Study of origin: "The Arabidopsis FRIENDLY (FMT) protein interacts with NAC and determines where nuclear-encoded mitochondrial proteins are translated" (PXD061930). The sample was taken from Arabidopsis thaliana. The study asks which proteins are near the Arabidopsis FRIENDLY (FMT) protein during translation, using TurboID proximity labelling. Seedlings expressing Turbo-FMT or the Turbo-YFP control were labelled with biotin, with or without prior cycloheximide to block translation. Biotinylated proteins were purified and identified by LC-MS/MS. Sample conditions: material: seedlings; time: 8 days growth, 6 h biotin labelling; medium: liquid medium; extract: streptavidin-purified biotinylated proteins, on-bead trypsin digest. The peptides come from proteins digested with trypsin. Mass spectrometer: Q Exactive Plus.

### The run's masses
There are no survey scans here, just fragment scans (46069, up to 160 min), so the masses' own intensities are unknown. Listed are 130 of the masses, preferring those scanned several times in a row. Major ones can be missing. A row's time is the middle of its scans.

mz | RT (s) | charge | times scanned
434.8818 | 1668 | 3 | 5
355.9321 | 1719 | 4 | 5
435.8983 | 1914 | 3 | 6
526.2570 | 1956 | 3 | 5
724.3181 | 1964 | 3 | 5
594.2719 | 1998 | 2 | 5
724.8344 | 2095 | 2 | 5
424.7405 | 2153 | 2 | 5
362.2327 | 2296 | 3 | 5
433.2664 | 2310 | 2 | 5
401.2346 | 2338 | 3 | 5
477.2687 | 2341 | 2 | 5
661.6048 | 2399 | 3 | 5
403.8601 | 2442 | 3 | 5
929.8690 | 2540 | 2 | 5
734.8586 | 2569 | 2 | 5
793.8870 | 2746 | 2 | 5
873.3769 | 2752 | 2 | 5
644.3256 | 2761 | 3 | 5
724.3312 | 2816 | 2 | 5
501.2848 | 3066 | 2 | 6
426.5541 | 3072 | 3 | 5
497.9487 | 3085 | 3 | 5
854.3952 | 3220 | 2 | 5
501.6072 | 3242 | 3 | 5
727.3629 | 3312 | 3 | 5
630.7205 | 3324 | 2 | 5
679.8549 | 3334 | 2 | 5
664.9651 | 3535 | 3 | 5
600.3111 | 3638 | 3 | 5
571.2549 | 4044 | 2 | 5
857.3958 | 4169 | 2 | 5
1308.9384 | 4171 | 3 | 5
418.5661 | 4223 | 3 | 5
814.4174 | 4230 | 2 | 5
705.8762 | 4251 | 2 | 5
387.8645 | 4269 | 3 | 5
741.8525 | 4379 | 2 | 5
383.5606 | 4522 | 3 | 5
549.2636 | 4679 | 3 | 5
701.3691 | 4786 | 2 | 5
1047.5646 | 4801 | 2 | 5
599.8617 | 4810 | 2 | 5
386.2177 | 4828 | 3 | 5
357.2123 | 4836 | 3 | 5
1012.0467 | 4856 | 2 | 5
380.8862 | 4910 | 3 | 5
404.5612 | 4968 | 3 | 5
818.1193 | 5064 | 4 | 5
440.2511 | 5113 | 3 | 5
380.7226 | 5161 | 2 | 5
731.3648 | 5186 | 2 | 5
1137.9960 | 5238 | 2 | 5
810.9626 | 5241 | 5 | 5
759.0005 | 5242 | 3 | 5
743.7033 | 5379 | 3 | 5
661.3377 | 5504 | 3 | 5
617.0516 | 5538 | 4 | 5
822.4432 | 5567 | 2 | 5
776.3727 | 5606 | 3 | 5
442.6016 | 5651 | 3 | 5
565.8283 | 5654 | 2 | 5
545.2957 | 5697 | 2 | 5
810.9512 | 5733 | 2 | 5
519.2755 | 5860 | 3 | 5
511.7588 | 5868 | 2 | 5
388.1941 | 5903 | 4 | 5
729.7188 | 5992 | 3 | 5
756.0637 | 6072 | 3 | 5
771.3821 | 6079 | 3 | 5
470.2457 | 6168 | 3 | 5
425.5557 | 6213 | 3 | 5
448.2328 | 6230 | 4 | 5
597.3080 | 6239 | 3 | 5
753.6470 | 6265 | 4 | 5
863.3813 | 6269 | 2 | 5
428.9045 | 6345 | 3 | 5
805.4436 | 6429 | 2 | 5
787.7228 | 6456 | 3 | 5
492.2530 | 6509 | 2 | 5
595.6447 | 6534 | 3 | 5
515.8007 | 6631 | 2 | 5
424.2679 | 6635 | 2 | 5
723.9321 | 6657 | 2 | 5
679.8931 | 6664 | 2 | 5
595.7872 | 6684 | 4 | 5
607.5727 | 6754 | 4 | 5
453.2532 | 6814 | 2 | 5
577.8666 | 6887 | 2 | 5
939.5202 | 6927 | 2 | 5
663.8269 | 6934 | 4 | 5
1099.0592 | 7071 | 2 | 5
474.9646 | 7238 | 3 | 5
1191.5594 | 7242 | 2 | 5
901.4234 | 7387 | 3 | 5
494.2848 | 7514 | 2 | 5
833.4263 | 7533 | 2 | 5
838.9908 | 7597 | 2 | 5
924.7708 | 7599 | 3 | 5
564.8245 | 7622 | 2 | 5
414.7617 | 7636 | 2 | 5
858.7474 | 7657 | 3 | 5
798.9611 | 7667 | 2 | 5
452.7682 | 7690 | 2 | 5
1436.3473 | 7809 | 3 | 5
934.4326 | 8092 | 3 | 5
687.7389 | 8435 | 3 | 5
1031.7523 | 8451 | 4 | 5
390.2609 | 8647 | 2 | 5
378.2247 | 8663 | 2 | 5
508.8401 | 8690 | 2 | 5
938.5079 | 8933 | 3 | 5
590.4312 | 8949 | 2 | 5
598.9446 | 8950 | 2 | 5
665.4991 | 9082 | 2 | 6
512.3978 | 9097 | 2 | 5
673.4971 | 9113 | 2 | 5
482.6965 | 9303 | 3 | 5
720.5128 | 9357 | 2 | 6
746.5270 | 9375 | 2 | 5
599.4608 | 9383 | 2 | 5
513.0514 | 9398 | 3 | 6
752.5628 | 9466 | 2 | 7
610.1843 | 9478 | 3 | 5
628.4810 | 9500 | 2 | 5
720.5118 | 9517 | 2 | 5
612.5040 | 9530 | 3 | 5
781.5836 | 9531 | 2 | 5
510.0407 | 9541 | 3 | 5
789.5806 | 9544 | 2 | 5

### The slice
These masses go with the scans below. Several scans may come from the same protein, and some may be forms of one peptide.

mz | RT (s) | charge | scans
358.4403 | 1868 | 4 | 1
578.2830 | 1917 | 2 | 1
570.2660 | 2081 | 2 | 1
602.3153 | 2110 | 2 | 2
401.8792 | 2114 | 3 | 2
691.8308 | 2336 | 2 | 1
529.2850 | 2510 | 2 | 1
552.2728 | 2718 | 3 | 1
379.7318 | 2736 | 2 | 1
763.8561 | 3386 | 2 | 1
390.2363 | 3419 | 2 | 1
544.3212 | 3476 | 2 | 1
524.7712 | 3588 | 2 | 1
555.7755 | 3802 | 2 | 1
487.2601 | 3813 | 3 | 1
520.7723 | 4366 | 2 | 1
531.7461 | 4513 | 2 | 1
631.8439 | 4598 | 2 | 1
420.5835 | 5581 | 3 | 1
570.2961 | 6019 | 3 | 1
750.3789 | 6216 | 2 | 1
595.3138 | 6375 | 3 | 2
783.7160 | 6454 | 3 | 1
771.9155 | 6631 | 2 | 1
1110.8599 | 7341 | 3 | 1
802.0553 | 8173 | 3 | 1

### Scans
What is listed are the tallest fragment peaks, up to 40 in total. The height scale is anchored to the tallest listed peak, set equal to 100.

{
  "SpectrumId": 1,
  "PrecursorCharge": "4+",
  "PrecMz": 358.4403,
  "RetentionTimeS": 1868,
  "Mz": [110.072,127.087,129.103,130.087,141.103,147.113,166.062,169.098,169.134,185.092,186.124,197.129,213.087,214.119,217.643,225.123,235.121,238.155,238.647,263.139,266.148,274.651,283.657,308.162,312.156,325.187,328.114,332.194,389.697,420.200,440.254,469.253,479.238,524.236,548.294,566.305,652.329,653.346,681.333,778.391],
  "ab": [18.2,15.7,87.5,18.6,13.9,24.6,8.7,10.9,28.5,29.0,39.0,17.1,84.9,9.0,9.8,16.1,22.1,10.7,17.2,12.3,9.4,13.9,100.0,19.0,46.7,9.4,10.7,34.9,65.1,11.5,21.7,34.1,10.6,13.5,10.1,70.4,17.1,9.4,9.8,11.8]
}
Peptide: NVKPVDPDPHGQK (99%)
Source protein: N-terminal acetyltransferase A complex auxiliary subunit NAA15 (NAA15, Q8VZM1)
Fragment ions: 147.113 is y1 +K | 332.194 is y3 +GQ | 469.253 is y4 +H | 566.305 is y5 +P | 283.657 is y5++ | 681.333 is y6 +D | 778.391 is y7 +P | 389.697 is y7++ | 214.119 is b2 +NV | 129.103 is y1-H2O | 130.087 is y1-NH3 | 325.187 is b3-NH3 | 186.124 is a2 | 169.134 is internal PV-CO | 185.092 is internal DP-CO | 197.129 is internal PV | 213.087 is internal DP | 235.121 is internal PH | 312.156 is internal PVD | 328.114 is internal DPD | 420.200 is internal PHGQ | 440.254 is internal KPVD | 524.236 is internal PVDPD | 110.072 is imm(H)

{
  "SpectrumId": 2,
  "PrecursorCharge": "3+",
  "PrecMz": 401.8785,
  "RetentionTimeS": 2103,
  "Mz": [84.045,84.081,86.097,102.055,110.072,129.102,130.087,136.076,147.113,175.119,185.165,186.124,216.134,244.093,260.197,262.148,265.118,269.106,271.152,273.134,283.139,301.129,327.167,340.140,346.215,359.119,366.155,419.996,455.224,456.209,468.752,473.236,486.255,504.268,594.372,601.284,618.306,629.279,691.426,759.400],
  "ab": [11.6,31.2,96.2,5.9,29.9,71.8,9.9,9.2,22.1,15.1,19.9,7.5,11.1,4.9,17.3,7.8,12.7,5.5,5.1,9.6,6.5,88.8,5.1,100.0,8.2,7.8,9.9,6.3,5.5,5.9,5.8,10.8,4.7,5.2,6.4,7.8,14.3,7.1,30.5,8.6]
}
Peptide: SKEQINEDIK (99%)
Source protein: ATP-dependent Clp protease proteolytic subunit-related protein 1, chloroplastic (CLPR1, Q9XJ35)
Fragment ions: 147.113 is y1 +K | 260.197 is y2 +I | 504.268 is y4 +ED | 618.306 is y5 +N | 216.134 is b2 +SK | 473.236 is b4 +EQ | 129.102 is y1-H2O | 130.087 is y1-NH3 | 486.255 is y4-H2O | 601.284 is y5-NH3 | 327.167 is b3-H2O | 455.224 is b4-H2O | 456.209 is b4-NH3 | 359.119 is internal NED | 84.045 is imm(E-H2O) | 84.081 is imm(K-NH3) | 86.097 is imm(L/I) | 102.055 is imm(E)

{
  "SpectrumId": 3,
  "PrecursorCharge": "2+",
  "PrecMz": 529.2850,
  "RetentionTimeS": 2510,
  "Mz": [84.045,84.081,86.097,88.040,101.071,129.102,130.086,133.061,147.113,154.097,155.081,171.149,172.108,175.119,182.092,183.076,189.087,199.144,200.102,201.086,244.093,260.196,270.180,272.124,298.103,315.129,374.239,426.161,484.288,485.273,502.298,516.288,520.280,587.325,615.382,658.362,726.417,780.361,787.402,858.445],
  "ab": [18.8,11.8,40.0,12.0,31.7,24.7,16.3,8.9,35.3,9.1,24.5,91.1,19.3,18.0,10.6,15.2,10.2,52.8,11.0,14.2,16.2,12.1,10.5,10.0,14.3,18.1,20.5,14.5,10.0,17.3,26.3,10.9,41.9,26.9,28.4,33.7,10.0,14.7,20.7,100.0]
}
Peptide: QADQIQNIK (99%)
Source protein: BSD domain-containing protein (At1g69030, A0A654EMF3)
Fragment ions: 147.113 is y1 +K | 260.196 is y2 +I | 374.239 is y3 +N | 502.298 is y4 +Q | 615.382 is y5 +I | 200.102 is b2 +QA | 315.129 is b3 +D | 129.102 is y1-H2O | 130.086 is y1-NH3 | 484.288 is y4-H2O | 485.273 is y4-NH3 | 726.417 is y6-NH3 | 182.092 is b2-H2O | 183.076 is b2-NH3 | 298.103 is b3-NH3 | 426.161 is b4-NH3 | 780.361 is b7-H2O | 101.071 is a1 | 172.108 is a2 | 520.280 is p-H2O++ | 244.093 is internal DQ | 84.045 is imm(Q-NH3) | 84.081 is imm(K-NH3) | 86.097 is imm(L/I) | 88.040 is imm(D)
Likely also present: VVAEAAQAAAR, 2+, precursor 528.79. Ions: 175.119 is y1 | 199.144 is b2 | 270.180 is b3 | 516.288 is y5 | 587.325 is y6 | 658.362 is y7 | 787.402 is y8 | 858.445 is y9

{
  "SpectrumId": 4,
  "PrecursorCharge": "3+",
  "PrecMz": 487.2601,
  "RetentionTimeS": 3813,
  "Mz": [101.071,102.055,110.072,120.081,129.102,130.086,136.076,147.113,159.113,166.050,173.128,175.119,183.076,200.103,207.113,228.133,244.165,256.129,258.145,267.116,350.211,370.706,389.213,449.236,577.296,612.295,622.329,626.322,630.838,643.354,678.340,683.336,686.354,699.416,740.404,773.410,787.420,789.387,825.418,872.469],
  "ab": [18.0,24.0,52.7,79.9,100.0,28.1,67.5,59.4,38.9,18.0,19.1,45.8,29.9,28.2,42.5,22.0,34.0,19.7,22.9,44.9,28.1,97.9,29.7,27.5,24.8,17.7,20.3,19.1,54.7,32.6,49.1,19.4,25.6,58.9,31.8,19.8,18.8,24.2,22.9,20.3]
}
Peptide: AQGRPISDFVNQK (90%)
Source protein: NAD-dependent malic enzyme 2, mitochondrial (NAD-ME2, Q8L7K9)
Fragment ions: 147.113 is y1 +K | 389.213 is y3 +NQ | 630.838 is y11++ | 200.103 is b2 +AQ | 825.418 is b8 | 129.102 is y1-H2O | 130.086 is y1-NH3 | 258.145 is y2-NH3 | 622.329 is y11-NH3++ | 686.354 is y12-NH3++ | 183.076 is b2-NH3 | 101.071 is imm(Q) | 120.081 is imm(F)

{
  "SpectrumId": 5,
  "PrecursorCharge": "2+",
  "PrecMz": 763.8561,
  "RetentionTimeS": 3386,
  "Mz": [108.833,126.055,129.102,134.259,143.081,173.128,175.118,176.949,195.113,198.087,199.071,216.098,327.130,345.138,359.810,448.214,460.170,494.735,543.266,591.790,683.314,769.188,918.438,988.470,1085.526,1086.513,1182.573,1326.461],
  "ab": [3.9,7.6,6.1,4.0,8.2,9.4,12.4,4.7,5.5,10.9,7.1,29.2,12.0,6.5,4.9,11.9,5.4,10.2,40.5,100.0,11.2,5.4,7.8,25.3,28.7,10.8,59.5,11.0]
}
Peptide: NTEPPPSIQDASDR (90%)
Source protein: Vacuolar protein sorting-associated protein 60.1 (VPS60-1, Q9LPN5)
Fragment ions: 175.118 is y1 +R | 448.214 is y4 +ASD | 988.470 is y9 | 494.735 is y9++ | 1085.526 is y10 +P | 543.266 is y10++ | 1182.573 is y11 +P | 591.790 is y11++ | 216.098 is b2 +NT | 345.138 is b3 +E | 198.087 is b2-H2O | 199.071 is b2-NH3 | 327.130 is b3-H2O | 195.113 is internal PP

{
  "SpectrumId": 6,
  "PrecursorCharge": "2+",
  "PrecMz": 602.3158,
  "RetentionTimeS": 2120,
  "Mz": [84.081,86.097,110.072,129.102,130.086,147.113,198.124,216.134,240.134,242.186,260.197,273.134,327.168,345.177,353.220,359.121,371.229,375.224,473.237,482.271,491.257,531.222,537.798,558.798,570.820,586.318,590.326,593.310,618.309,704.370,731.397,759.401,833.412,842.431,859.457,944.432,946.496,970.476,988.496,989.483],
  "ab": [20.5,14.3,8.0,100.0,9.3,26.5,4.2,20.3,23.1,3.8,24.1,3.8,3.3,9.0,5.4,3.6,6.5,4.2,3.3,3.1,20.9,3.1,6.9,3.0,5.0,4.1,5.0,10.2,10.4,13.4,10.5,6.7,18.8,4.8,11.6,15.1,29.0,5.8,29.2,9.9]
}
Same neutral mass as scan 2, at another charge and at about the same time. Recurring here: that scan's b2, b4, y1, y2 and y5.
Peptide: SKEQINEDIK (99%)
Source protein: ATP-dependent Clp protease proteolytic subunit-related protein 1, chloroplastic (CLPR1, Q9XJ35)
Fragment ions: 147.113 is y1 +K | 260.197 is y2 +I | 375.224 is y3 +D | 618.309 is y5 +NE | 731.397 is y6 +I | 859.457 is y7 +Q | 988.496 is y8 +E | 558.798 is y9++ +K | 216.134 is b2 +SK | 345.177 is b3 +E | 473.237 is b4 +Q | 586.318 is b5 +I | 944.432 is b8 +NED | 129.102 is y1-H2O | 130.086 is y1-NH3 | 242.186 is y2-H2O | 842.431 is y7-NH3 | 970.476 is y8-H2O | 198.124 is b2-H2O | 327.168 is b3-H2O | 593.310 is p-H2O++ | 359.121 is internal NED | 84.081 is imm(K-NH3) | 86.097 is imm(L/I)

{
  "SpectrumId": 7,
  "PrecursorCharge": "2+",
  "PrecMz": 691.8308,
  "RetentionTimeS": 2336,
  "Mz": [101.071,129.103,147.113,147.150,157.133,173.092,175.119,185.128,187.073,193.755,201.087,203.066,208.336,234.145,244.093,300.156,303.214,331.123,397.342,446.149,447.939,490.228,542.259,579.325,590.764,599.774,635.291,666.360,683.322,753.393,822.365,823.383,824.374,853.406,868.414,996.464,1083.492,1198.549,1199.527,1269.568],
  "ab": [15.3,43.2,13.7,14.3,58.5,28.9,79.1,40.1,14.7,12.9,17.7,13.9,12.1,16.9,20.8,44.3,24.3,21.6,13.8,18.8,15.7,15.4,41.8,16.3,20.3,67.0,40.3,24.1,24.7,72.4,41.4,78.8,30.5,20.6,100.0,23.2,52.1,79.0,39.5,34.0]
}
Peptide: IADSQDSSFEKR (99%)
Source protein: ATP-dependent Clp protease proteolytic subunit-related protein 1, chloroplastic (CLPR1, Q9XJ35)
Fragment ions: 175.119 is y1 +R | 303.214 is y2 +K | 579.325 is y4 +FE | 666.360 is y5 +S | 753.393 is y6 +S | 868.414 is y7 +D | 996.464 is y8 +Q | 1083.492 is y9 +S | 542.259 is y9++ | 1198.549 is y10 +D | 599.774 is y10++ | 1269.568 is y11 +A | 635.291 is y11++ | 185.128 is b2 +IA | 300.156 is b3 +D | 490.228 is y8-NH3++ | 590.764 is y10-H2O++ | 157.133 is a2 | 683.322 is p-NH3++ | 187.073 is internal AD | 203.066 is internal DS | 244.093 is internal QD | 331.123 is internal DSQ | 101.071 is imm(Q)

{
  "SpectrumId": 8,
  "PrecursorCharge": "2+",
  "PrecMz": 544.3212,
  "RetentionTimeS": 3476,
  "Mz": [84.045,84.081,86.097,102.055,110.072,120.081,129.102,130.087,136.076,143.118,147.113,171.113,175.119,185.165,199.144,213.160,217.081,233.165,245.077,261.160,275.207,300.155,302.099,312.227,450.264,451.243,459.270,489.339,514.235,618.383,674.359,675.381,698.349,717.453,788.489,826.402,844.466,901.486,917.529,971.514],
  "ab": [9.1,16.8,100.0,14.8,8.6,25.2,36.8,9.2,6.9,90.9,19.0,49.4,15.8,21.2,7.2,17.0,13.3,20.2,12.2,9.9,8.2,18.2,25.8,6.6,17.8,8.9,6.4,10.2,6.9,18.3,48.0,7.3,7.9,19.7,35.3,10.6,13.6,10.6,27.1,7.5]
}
Peptide: GLEAVETLKK (99%)
Source protein: (+)-neomenthol dehydrogenase (SDR1, Q9M2E2) (or a close relative)
Fragment ions: 147.113 is y1 +K | 275.207 is y2 +K | 489.339 is y4 +TL | 618.383 is y5 +E | 717.453 is y6 +V | 788.489 is y7 +A | 917.529 is y8 +E | 459.270 is y8++ | 171.113 is b2 +GL | 300.155 is b3 +E | 129.102 is y1-H2O | 130.087 is y1-NH3 | 450.264 is y8-H2O++ | 143.118 is a2 | 84.045 is imm(E-H2O) | 84.081 is imm(K-NH3) | 86.097 is imm(L/I) | 102.055 is imm(E)

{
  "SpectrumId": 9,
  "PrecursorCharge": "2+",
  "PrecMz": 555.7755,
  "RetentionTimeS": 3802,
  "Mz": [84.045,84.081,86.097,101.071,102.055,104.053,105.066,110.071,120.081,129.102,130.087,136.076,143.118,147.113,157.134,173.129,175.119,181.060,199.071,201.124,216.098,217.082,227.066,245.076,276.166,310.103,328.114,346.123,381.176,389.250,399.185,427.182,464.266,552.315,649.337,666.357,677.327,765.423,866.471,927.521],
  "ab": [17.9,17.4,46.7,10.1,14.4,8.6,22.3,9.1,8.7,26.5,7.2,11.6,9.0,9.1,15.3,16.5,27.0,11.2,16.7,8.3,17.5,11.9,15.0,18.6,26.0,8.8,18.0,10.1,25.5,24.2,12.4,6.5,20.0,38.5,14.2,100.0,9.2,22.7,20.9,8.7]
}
Peptide: EDTVNYITR (99%)
Source protein: NAD-dependent malic enzyme 2, mitochondrial (NAD-ME2, Q8L7K9)
Fragment ions: 175.119 is y1 +R | 276.166 is y2 +T | 389.250 is y3 +I | 552.315 is y4 +Y | 666.357 is y5 +N | 765.423 is y6 +V | 866.471 is y7 +T | 245.076 is b2 +ED | 346.123 is b3 +T | 649.337 is y5-NH3 | 227.066 is b2-H2O | 328.114 is b3-H2O | 427.182 is b4-H2O | 102.055 is a1 | 217.082 is a2 | 173.129 is internal TV-CO | 201.124 is internal TV | 84.045 is imm(E-H2O) | 86.097 is imm(L/I) | 136.076 is imm(Y)

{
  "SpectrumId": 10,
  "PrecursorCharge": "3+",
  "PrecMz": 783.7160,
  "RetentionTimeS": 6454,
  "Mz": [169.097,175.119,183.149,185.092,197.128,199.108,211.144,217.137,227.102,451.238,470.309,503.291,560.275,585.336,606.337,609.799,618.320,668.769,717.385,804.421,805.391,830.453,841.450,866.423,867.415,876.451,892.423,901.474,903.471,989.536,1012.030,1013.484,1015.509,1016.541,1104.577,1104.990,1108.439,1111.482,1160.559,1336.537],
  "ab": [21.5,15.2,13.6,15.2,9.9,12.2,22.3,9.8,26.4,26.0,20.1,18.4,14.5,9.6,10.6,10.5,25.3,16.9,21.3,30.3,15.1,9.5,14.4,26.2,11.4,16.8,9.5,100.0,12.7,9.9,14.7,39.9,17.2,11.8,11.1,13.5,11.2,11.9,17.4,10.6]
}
Peptide: VLHQQMEFFSSNPSVDTLNR (99%)
Source protein: Vesicle-associated membrane protein 714 (VAMP714, Q9FMR5)
Fragment ions: 175.119 is y1 +R | 503.291 is y4 +TLN | 618.320 is y5 +D | 717.385 is y6 +V | 804.421 is y7 +S | 901.474 is y8 +P | 451.238 is y8++ | 1015.509 is y9 +N | 606.337 is b5 | 866.423 is b7 +ME | 1013.484 is b8 +F | 1160.559 is b9 +F | 185.092 is internal PS

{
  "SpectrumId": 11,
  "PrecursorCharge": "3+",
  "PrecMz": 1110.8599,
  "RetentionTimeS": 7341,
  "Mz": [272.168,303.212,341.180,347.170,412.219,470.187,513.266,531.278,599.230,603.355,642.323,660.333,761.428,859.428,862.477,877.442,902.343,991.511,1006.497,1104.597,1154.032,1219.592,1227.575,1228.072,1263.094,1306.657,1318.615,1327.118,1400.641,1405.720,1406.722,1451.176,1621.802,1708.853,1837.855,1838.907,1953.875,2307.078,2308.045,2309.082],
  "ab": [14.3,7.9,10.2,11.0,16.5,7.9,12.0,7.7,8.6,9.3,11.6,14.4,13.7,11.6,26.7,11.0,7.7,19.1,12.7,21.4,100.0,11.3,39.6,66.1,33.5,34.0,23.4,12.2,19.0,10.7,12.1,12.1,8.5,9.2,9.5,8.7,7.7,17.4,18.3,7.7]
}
Peptide: GLTSATFQAFPEQDESSEVSDLETSASNVRK (99%)
Source protein: BSD domain-containing protein (At1g69030, A0A654EMF3)
Fragment ions: 303.212 is y2 +RK | 603.355 is y5 +SNV | 761.428 is y7 +SA | 862.477 is y8 +T | 991.511 is y9 +E | 1104.597 is y10 +L | 1306.657 is y12 +SD | 1405.720 is y13 +V | 1621.802 is y15 +SE | 1708.853 is y16 +S | 1837.855 is y17 +E | 2307.078 is y21 | 1154.032 is y21++ | 1227.575 is y22++ +F | 1263.094 is y23++ +A | 1327.118 is y24++ +Q | 1400.641 is y25++ +F | 1451.176 is y26++ +T | 531.278 is b6 | 877.442 is b9 +FQA | 1318.615 is y24-NH3++ | 341.180 is b4-H2O | 412.219 is b5-H2O | 513.266 is b6-H2O | 660.333 is b7-H2O | 859.428 is b9-H2O | 1006.497 is b10-H2O | 347.170 is internal FQA | 470.187 is internal PEQD | 599.230 is internal PEQDE | 1228.072 is y22++ iso1 | 1406.722 is y13 iso1

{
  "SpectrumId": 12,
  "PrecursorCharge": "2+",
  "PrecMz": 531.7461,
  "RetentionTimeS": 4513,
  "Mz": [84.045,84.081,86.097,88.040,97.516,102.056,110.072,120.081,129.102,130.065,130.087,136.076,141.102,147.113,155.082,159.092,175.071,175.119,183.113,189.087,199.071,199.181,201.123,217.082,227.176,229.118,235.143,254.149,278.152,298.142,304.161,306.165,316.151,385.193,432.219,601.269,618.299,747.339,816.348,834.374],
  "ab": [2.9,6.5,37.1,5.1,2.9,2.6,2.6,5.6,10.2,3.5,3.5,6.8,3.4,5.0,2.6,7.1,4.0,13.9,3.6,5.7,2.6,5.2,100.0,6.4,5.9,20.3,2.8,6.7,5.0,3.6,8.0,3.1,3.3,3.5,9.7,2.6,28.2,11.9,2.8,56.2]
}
Peptide: DLSEWQER (99%)
Source protein: BSD domain-containing protein (At1g69030, A0A654EMF3)
Fragment ions: 175.119 is y1 +R | 304.161 is y2 +E | 432.219 is y3 +Q | 618.299 is y4 +W | 747.339 is y5 +E | 834.374 is y6 +S | 229.118 is b2 +DL | 316.151 is b3 +S | 601.269 is y4-NH3 | 298.142 is b3-H2O | 88.040 is a1 | 201.123 is a2 | 189.087 is internal SE-CO | 199.071 is internal SE-H2O | 217.082 is internal SE | 84.045 is imm(E-H2O) | 86.097 is imm(L/I) | 102.056 is imm(E) | 159.092 is imm(W)

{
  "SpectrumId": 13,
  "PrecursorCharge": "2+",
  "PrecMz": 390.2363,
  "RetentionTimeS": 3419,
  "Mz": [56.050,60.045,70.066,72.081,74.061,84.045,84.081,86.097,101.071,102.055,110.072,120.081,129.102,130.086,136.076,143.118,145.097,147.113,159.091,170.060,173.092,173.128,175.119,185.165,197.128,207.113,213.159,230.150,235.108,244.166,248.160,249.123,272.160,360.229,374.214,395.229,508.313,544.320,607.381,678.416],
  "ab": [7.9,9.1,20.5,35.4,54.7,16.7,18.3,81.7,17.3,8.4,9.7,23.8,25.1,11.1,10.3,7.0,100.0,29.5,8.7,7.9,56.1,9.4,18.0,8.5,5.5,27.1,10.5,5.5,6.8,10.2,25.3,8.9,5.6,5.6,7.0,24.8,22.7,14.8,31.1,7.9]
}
Peptide: TAVLFTK (99%)
Source protein: N-terminal acetyltransferase A complex auxiliary subunit NAA15 (NAA15, Q8VZM1)
Fragment ions: 147.113 is y1 +K | 248.160 is y2 +T | 395.229 is y3 +F | 508.313 is y4 +L | 607.381 is y5 +V | 678.416 is y6 +A | 173.092 is b2 +TA | 272.160 is b3 +V | 129.102 is y1-H2O | 130.086 is y1-NH3 | 230.150 is y2-H2O | 74.061 is a1 | 145.097 is a2 | 244.166 is a3 | 185.165 is internal VL-CO | 213.159 is internal VL | 249.123 is internal FT | 360.229 is internal VLF | 72.081 is imm(V) | 84.081 is imm(K-NH3) | 86.097 is imm(L/I) | 120.081 is imm(F)

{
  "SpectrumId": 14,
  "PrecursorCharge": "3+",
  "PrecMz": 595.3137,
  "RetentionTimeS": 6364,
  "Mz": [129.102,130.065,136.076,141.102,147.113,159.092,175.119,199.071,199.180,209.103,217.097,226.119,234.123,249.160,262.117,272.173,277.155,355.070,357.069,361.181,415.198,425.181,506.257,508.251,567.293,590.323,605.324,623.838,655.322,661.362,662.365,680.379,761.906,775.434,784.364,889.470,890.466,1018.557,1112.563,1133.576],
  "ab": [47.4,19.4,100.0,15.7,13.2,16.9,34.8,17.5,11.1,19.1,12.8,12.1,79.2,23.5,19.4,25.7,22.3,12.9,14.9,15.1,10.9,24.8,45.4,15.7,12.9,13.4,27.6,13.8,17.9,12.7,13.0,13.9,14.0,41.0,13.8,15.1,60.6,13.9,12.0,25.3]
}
Peptide: NFYLIDKDGLVTTER (99%)
Source protein: NAD-dependent malic enzyme 2, mitochondrial (NAD-ME2, Q8L7K9)
Fragment ions: 175.119 is y1 +R | 506.257 is y4 +TTE | 605.324 is y5 +V | 775.434 is y7 +GL | 890.466 is y8 +D | 1018.557 is y9 +K | 1133.576 is y10 +D | 567.293 is y10++ | 623.838 is y11++ +I | 680.379 is y12++ +L | 761.906 is y13++ +Y | 262.117 is b2 +NF | 425.181 is b3 +Y | 234.123 is a2 | 249.160 is internal YL-CO | 277.155 is internal YL | 136.076 is imm(Y)
Likely also present: AHQVVEDGYEFFADR, 3+, precursor 594.94. Ions: 209.103 is b2 | 361.181 is y3 | 508.251 is y4 | 655.322 is y5 | 784.364 is y6

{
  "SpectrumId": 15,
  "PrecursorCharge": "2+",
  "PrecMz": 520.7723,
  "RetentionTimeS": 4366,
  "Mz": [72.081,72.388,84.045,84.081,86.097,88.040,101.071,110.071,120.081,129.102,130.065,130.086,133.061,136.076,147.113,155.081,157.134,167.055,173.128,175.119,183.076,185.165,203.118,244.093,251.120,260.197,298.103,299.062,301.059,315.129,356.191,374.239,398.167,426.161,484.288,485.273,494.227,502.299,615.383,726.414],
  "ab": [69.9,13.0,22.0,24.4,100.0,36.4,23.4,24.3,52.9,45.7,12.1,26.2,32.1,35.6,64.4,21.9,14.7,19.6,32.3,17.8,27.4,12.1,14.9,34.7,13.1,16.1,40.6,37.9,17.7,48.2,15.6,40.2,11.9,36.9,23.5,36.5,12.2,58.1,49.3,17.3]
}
Relative to scan 3, this peptide measures about 17.03 Da lighter. Recurring here: scan 3's y1, y2, y3, y4 and y5. Moved by the same mass: scan 3's b2 to 183.076, b3 to 298.103.
Peptide: [-17.0265]-QADQIQNIK (99%)
Source protein: BSD domain-containing protein (At1g69030, A0A654EMF3)
Fragment ions: 147.113 is y1 +K | 260.197 is y2 +I | 374.239 is y3 +N | 502.299 is y4 +Q | 615.383 is y5 +I | 183.076 is b2 +[-17.0265]-QA | 298.103 is b3 +D | 426.161 is b4 +Q | 129.102 is y1-H2O | 130.086 is y1-NH3 | 484.288 is y4-H2O | 485.273 is y4-NH3 | 726.414 is y6-NH3 | 84.045 is a1 | 155.081 is a2 | 398.167 is a4 | 244.093 is internal DQ | 315.129 is internal ADQ | 356.191 is internal IQN | 84.081 is imm(K-NH3) | 86.097 is imm(L/I) | 88.040 is imm(D) | 101.071 is imm(Q)

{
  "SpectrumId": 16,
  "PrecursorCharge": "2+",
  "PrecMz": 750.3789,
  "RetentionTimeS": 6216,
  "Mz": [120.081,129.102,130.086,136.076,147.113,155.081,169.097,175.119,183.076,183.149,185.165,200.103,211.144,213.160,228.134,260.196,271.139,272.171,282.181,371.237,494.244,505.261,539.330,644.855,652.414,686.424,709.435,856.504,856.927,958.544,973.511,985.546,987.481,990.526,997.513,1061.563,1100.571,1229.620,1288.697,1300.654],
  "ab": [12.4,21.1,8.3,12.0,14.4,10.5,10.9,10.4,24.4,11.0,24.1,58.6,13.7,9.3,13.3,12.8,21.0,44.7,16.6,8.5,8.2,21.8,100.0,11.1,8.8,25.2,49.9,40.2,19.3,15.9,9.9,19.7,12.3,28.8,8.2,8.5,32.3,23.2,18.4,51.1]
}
Peptide: AQAEDEFGLPAVPR (99%)
Source protein: Vacuolar protein sorting-associated protein 60.1 (VPS60-1, Q9LPN5)
Fragment ions: 175.119 is y1 +R | 272.171 is y2 +P | 371.237 is y3 +V | 539.330 is y5 +PA | 652.414 is y6 +L | 709.435 is y7 +G | 856.504 is y8 +F | 985.546 is y9 +E | 1100.571 is y10 +D | 1229.620 is y11 +E | 1300.654 is y12 +A | 200.103 is b2 +AQ | 271.139 is b3 +A | 183.076 is b2-NH3 | 169.097 is internal PA | 183.149 is internal LP-CO | 211.144 is internal LP | 282.181 is internal LPA | 120.081 is imm(F)

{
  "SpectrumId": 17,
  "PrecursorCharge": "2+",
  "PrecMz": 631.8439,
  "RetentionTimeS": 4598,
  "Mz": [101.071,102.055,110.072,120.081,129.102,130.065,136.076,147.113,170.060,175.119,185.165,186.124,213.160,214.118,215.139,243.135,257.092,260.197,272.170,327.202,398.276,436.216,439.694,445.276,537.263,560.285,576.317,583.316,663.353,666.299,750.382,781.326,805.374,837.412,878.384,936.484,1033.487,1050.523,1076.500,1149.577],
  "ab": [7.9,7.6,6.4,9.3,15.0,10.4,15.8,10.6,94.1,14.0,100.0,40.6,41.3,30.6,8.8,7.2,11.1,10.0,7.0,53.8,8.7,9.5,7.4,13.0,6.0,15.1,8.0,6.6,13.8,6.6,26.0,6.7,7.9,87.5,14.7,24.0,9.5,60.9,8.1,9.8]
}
Peptide: IVNVSSSMGQLK (99%)
Source protein: (+)-neomenthol dehydrogenase (SDR1, Q9M2E2)
Fragment ions: 147.113 is y1 +K | 260.197 is y2 +L | 445.276 is y4 +GQ | 576.317 is y5 +M | 663.353 is y6 +S | 750.382 is y7 +S | 837.412 is y8 +S | 936.484 is y9 +V | 1050.523 is y10 +N | 213.160 is b2 +IV | 327.202 is b3 +N | 129.102 is y1-H2O | 185.165 is a2 | 186.124 is internal VN-CO | 214.118 is internal VN | 101.071 is imm(Q)

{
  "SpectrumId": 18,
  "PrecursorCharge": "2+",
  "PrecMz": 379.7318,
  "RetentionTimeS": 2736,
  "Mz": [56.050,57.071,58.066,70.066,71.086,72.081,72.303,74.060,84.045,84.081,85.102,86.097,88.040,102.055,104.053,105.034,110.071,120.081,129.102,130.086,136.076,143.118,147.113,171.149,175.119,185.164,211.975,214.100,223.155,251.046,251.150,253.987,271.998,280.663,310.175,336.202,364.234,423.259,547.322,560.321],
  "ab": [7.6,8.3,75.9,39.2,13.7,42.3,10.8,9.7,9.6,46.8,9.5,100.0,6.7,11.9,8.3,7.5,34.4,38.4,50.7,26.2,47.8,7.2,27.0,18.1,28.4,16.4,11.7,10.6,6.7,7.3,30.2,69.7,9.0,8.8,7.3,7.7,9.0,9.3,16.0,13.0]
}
Peptide: unassigned

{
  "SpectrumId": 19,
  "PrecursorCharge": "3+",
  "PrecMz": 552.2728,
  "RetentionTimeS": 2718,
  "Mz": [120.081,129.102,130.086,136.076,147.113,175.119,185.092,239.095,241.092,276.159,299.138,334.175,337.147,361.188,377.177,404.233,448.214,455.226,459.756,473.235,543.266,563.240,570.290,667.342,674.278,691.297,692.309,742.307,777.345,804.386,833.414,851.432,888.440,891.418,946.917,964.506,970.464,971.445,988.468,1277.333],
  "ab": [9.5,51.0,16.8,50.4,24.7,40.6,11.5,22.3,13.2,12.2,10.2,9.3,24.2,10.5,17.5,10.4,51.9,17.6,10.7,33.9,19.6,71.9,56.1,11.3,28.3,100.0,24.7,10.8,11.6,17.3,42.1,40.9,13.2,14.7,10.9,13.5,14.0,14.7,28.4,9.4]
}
Against scan 5, the neutral mass is about 128.10 Da heavier. The peaks in common include scan 5's y1, y4, y9 and y10++. Shifted by that mass: that scan's b3 to 473.235 (b4 here).
Peptide: KNTEPPPSIQDASDR (99%)
Source protein: Vacuolar protein sorting-associated protein 60.1 (VPS60-1, Q9LPN5)
Fragment ions: 175.119 is y1 +R | 377.177 is y3 +SD | 448.214 is y4 +A | 563.240 is y5 +D | 691.297 is y6 +Q | 804.386 is y7 +I | 891.418 is y8 +S | 988.468 is y9 +P | 543.266 is y10++ +P | 473.235 is b4 | 570.290 is b5 +P | 667.342 is b6 +P | 334.175 is b6++ | 851.432 is b8 +PS | 964.506 is b9 +I | 674.278 is y6-NH3 | 337.147 is y6-H2O++ | 970.464 is y9-H2O | 971.445 is y9-NH3 | 455.226 is b4-H2O | 833.414 is b8-H2O | 185.092 is internal PS

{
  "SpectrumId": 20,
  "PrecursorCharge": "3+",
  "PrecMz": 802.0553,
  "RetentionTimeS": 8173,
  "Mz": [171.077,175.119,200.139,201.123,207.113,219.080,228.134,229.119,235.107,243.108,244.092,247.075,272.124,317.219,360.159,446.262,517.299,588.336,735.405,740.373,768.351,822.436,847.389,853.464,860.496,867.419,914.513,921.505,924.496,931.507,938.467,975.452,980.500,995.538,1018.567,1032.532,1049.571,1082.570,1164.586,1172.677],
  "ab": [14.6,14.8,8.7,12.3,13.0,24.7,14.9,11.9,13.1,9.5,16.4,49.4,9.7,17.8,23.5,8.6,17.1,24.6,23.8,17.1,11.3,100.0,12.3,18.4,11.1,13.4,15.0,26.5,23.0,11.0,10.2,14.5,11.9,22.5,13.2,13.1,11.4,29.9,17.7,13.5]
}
Peptide: DMLYNQTFNLDQVSFAAEGLK (99%)
Source protein: Vacuolar protein sorting-associated protein 60.1 (VPS60-1, Q9LPN5) (or a close relative)
Fragment ions: 317.219 is y3 +GLK | 446.262 is y4 +E | 517.299 is y5 +A | 588.336 is y6 +A | 735.405 is y7 +F | 822.436 is y8 +S | 921.505 is y9 +V | 1049.571 is y10 +Q | 1164.586 is y11 +D | 247.075 is b2 +DM | 360.159 is b3 +L | 1032.532 is y10-NH3 | 219.080 is a2 | 200.139 is internal NL-CO | 201.123 is internal LD-CO | 207.113 is internal SF-CO | 228.134 is internal NL | 229.119 is internal LD | 235.107 is internal SF | 243.108 is internal NQ | 244.092 is internal DQ | 272.124 is internal AAE

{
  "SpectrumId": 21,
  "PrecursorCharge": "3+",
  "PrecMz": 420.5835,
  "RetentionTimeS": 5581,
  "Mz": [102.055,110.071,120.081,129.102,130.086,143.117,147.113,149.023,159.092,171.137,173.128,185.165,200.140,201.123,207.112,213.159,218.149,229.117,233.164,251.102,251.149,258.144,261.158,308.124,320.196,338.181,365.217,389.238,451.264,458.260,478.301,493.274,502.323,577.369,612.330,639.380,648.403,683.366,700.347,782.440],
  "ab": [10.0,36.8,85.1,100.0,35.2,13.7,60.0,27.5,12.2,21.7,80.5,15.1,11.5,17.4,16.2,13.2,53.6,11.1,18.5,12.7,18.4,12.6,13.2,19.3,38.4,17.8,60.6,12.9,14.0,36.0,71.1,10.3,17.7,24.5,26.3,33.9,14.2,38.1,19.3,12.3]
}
Peptide: TKLDPGAVLFAK (99%)
Source protein: NAD-dependent malic enzyme 2, mitochondrial (NAD-ME2, Q8L7K9)
Fragment ions: 147.113 is y1 +K | 218.149 is y2 +A | 365.217 is y3 +F | 478.301 is y4 +L | 577.369 is y5 +V | 648.403 is y6 +A | 458.260 is b4 | 612.330 is b6 +PG | 683.366 is b7 +A | 782.440 is b8 +V | 129.102 is y1-H2O | 130.086 is y1-NH3 | 200.140 is y2-H2O | 201.123 is y2-NH3 | 185.165 is internal VL-CO | 213.159 is internal VL | 229.117 is internal LD | 233.164 is internal LF-CO | 261.158 is internal LF | 120.081 is imm(F)

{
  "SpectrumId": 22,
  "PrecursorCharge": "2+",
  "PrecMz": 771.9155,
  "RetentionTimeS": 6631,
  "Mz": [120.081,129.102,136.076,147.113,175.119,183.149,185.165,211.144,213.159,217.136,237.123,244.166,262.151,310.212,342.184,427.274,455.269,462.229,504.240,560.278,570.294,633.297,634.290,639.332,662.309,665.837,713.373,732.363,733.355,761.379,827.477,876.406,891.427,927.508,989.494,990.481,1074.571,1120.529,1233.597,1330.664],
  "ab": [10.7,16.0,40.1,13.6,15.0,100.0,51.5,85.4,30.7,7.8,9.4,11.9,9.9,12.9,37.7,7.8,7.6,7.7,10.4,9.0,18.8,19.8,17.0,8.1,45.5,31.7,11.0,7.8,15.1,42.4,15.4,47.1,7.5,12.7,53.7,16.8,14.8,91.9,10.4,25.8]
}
Peptide: VLPIMLDVGTNNEK (99%)
Source protein: NAD-dependent malic enzyme 2, mitochondrial (NAD-ME2, Q8L7K9)
Fragment ions: 147.113 is y1 +K | 504.240 is y4 +NNE | 662.309 is y6 +GT | 761.379 is y7 +V | 876.406 is y8 +D | 989.494 is y9 +L | 1120.529 is y10 +M | 1330.664 is y12 +PI | 665.837 is y12++ | 213.159 is b2 +VL | 310.212 is b3 +P | 129.102 is y1-H2O | 713.373 is y13-H2O++ | 185.165 is a2 | 183.149 is internal LP-CO | 211.144 is internal LP | 342.184 is internal PIM | 455.269 is internal LPIM | 570.294 is internal PIMLD

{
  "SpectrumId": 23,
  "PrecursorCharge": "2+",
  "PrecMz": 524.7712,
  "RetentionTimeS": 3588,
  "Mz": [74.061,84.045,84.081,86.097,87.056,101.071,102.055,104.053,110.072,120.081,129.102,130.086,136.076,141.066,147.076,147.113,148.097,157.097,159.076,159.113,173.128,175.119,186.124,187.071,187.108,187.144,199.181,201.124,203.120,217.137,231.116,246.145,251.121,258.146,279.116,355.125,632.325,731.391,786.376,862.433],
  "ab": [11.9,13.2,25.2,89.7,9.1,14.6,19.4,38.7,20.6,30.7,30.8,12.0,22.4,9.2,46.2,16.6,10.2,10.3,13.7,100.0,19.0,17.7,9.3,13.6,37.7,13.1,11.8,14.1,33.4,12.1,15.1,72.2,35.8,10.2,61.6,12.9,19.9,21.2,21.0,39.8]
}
Peptide: SVMVENIEK (99%)
Source protein: Vesicle-associated membrane protein 714 (VAMP714, Q9FMR5)
Fragment ions: 147.113 is y1 +K | 632.325 is y5 | 731.391 is y6 +V | 862.433 is y7 +M | 187.108 is b2 +SV | 129.102 is y1-H2O | 130.086 is y1-NH3 | 258.146 is y2-H2O | 159.113 is a2 | 84.045 is imm(E-H2O) | 84.081 is imm(K-NH3) | 86.097 is imm(L/I) | 87.056 is imm(N) | 102.055 is imm(E) | 104.053 is imm(M)

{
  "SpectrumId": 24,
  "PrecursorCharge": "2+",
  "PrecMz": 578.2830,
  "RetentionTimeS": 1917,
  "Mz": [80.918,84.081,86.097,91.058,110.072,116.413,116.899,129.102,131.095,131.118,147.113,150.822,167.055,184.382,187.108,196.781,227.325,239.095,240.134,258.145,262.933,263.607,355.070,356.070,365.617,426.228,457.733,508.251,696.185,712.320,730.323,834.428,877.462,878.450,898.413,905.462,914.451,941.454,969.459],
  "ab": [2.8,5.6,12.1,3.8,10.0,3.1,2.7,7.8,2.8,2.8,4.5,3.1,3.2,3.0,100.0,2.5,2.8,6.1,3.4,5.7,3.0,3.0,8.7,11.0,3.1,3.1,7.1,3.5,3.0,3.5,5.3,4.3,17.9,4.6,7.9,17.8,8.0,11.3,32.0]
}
Peptide: unknown

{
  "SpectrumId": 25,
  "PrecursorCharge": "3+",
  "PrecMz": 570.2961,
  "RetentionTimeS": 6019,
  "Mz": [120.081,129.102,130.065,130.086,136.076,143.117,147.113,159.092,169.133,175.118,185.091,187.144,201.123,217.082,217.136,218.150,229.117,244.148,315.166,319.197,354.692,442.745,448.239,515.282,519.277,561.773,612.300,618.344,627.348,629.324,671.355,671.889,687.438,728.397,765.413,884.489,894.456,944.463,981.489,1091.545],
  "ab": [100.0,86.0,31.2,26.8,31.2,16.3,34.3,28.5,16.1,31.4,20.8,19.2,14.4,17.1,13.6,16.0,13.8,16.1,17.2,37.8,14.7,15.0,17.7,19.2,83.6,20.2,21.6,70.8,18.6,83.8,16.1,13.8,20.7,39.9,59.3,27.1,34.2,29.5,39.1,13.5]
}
Peptide: KADSINVSEFVAETAK (99%)
Source protein: BSD domain-containing protein (At1g69030, A0A654EMF3)
Fragment ions: 147.113 is y1 +K | 218.150 is y2 +A | 319.197 is y3 +T | 448.239 is y4 +E | 519.277 is y5 +A | 618.344 is y6 +V | 765.413 is y7 +F | 894.456 is y8 +E | 981.489 is y9 +S | 315.166 is b3 +KAD | 515.282 is b5 +SI | 629.324 is b6 +N | 728.397 is b7 +V | 944.463 is b9 +SE | 1091.545 is b10 +F | 129.102 is y1-H2O | 130.086 is y1-NH3 | 201.123 is y2-NH3 | 612.300 is b6-NH3 | 217.082 is internal SE | 120.081 is imm(F)

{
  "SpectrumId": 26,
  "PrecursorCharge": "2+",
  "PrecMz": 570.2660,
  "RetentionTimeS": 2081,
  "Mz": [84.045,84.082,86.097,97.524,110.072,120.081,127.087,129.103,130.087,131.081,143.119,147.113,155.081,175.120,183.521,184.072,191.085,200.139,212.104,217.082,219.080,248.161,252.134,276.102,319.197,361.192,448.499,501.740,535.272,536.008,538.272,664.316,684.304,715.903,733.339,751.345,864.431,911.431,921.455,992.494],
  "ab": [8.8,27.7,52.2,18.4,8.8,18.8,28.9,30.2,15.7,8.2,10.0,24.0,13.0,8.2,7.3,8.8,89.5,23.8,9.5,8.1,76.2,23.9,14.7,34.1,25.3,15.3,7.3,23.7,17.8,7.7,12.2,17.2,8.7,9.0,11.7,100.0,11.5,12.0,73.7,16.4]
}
Peptide: M[+15.9949]AGISESEATK (99%)
Source protein: NAD-dependent malic enzyme 2, mitochondrial (NAD-ME2, Q8L7K9)
Fragment ions: 147.113 is y1 +K | 248.161 is y2 +T | 319.197 is y3 +A | 535.272 is y5 +SE | 664.316 is y6 +E | 751.345 is y7 +S | 864.431 is y8 +I | 921.455 is y9 +G | 992.494 is y10 +A | 219.080 is b2 +M[+15.9949]A | 276.102 is b3 +G | 129.103 is y1-H2O | 130.087 is y1-NH3 | 733.339 is y7-H2O | 155.081 is b2-CH4SO | 212.104 is b3-CH4SO | 191.085 is a2 | 538.272 is p-CH4SO++ | 217.082 is internal SE | 84.045 is imm(E-H2O) | 84.082 is imm(K-NH3) | 86.097 is imm(L/I)

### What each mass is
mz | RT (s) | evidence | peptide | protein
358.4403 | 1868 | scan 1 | NVKPVDPDPHGQK | NAA15
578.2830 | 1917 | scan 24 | unassigned | -
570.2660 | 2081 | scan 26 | M[+15.9949]AGISESEATK | NAD-ME2
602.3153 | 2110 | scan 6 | SKEQINEDIK | CLPR1
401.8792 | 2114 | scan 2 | SKEQINEDIK | CLPR1
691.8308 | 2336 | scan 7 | IADSQDSSFEKR | CLPR1
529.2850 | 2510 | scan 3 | QADQIQNIK | BSD domain-containing protein (A0A654EMF3)
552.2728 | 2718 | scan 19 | KNTEPPPSIQDASDR | VPS60-1
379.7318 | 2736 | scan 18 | unassigned | -
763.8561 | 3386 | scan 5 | NTEPPPSIQDASDR | VPS60-1
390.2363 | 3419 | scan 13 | TAVLFTK | NAA15
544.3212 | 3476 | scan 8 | GLEAVETLKK | SDR1 (or a close relative)
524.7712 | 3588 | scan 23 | SVMVENIEK | VAMP714
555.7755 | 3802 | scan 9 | EDTVNYITR | NAD-ME2
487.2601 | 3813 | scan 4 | AQGRPISDFVNQK | NAD-ME2
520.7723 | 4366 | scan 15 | [-17.0265]-QADQIQNIK | BSD domain-containing protein (A0A654EMF3)
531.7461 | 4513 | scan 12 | DLSEWQER | BSD domain-containing protein (A0A654EMF3)
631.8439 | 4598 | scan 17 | IVNVSSSMGQLK | SDR1
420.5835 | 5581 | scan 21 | TKLDPGAVLFAK | NAD-ME2
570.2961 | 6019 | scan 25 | KADSINVSEFVAETAK | BSD domain-containing protein (A0A654EMF3)
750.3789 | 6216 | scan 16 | AQAEDEFGLPAVPR | VPS60-1
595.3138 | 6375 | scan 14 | NFYLIDKDGLVTTER | NAD-ME2
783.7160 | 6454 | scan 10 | VLHQQMEFFSSNPSVDTLNR | VAMP714
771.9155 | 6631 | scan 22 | VLPIMLDVGTNNEK | NAD-ME2
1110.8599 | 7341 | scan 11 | GLTSATFQAFPEQDESSEVSDLETSASNVRK | BSD domain-containing protein (A0A654EMF3)
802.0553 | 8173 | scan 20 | DMLYNQTFNLDQVSFAAEGLK | VPS60-1 (or a close relative)

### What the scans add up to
- Scans 1 and 13: 2 peptides of N-terminal acetyltransferase A complex auxiliary subunit NAA15 (NAA15, Q8VZM1). These scans cover residues 470-476 and 630-642 of its 897 residues.
- Scans 2, 6 and 7: 2 peptides of ATP-dependent Clp protease proteolytic subunit-related protein 1, chloroplastic (CLPR1, Q9XJ35). These scans cover residues 323-332 and 351-362 of its 387 residues.
- Scans 3, 11, 12, 15 and 25: 4 peptides of BSD domain-containing protein (At1g69030, A0A654EMF3). These scans cover residues 52-67, 90-98 and 140-178 of its 317 residues.
- Scans 4, 9, 14, 21, 22 and 26: 6 peptides of NAD-dependent malic enzyme 2, mitochondrial (NAD-ME2, Q8L7K9). These scans cover residues 222-235, 320-332, 356-393 and 585-593 of its 607 residues.
- Scans 5, 16, 19 and 20: 4 peptides of Vacuolar protein sorting-associated protein 60.1 (VPS60-1, Q9LPN5). These scans cover residues 9-23, 80-100 and 217-230 of its 235 residues. 1 of the peptides could also come from a close relative.
- Scans 8 and 17: 2 peptides of (+)-neomenthol dehydrogenase (SDR1, Q9M2E2). These scans cover residues 43-52 and 159-170 of its 296 residues. 1 of the peptides could also come from a close relative.
- Scans 10 and 23: 2 peptides of Vesicle-associated membrane protein 714 (VAMP714, Q9FMR5). These scans cover residues 111-130 and 140-148 of its 221 residues.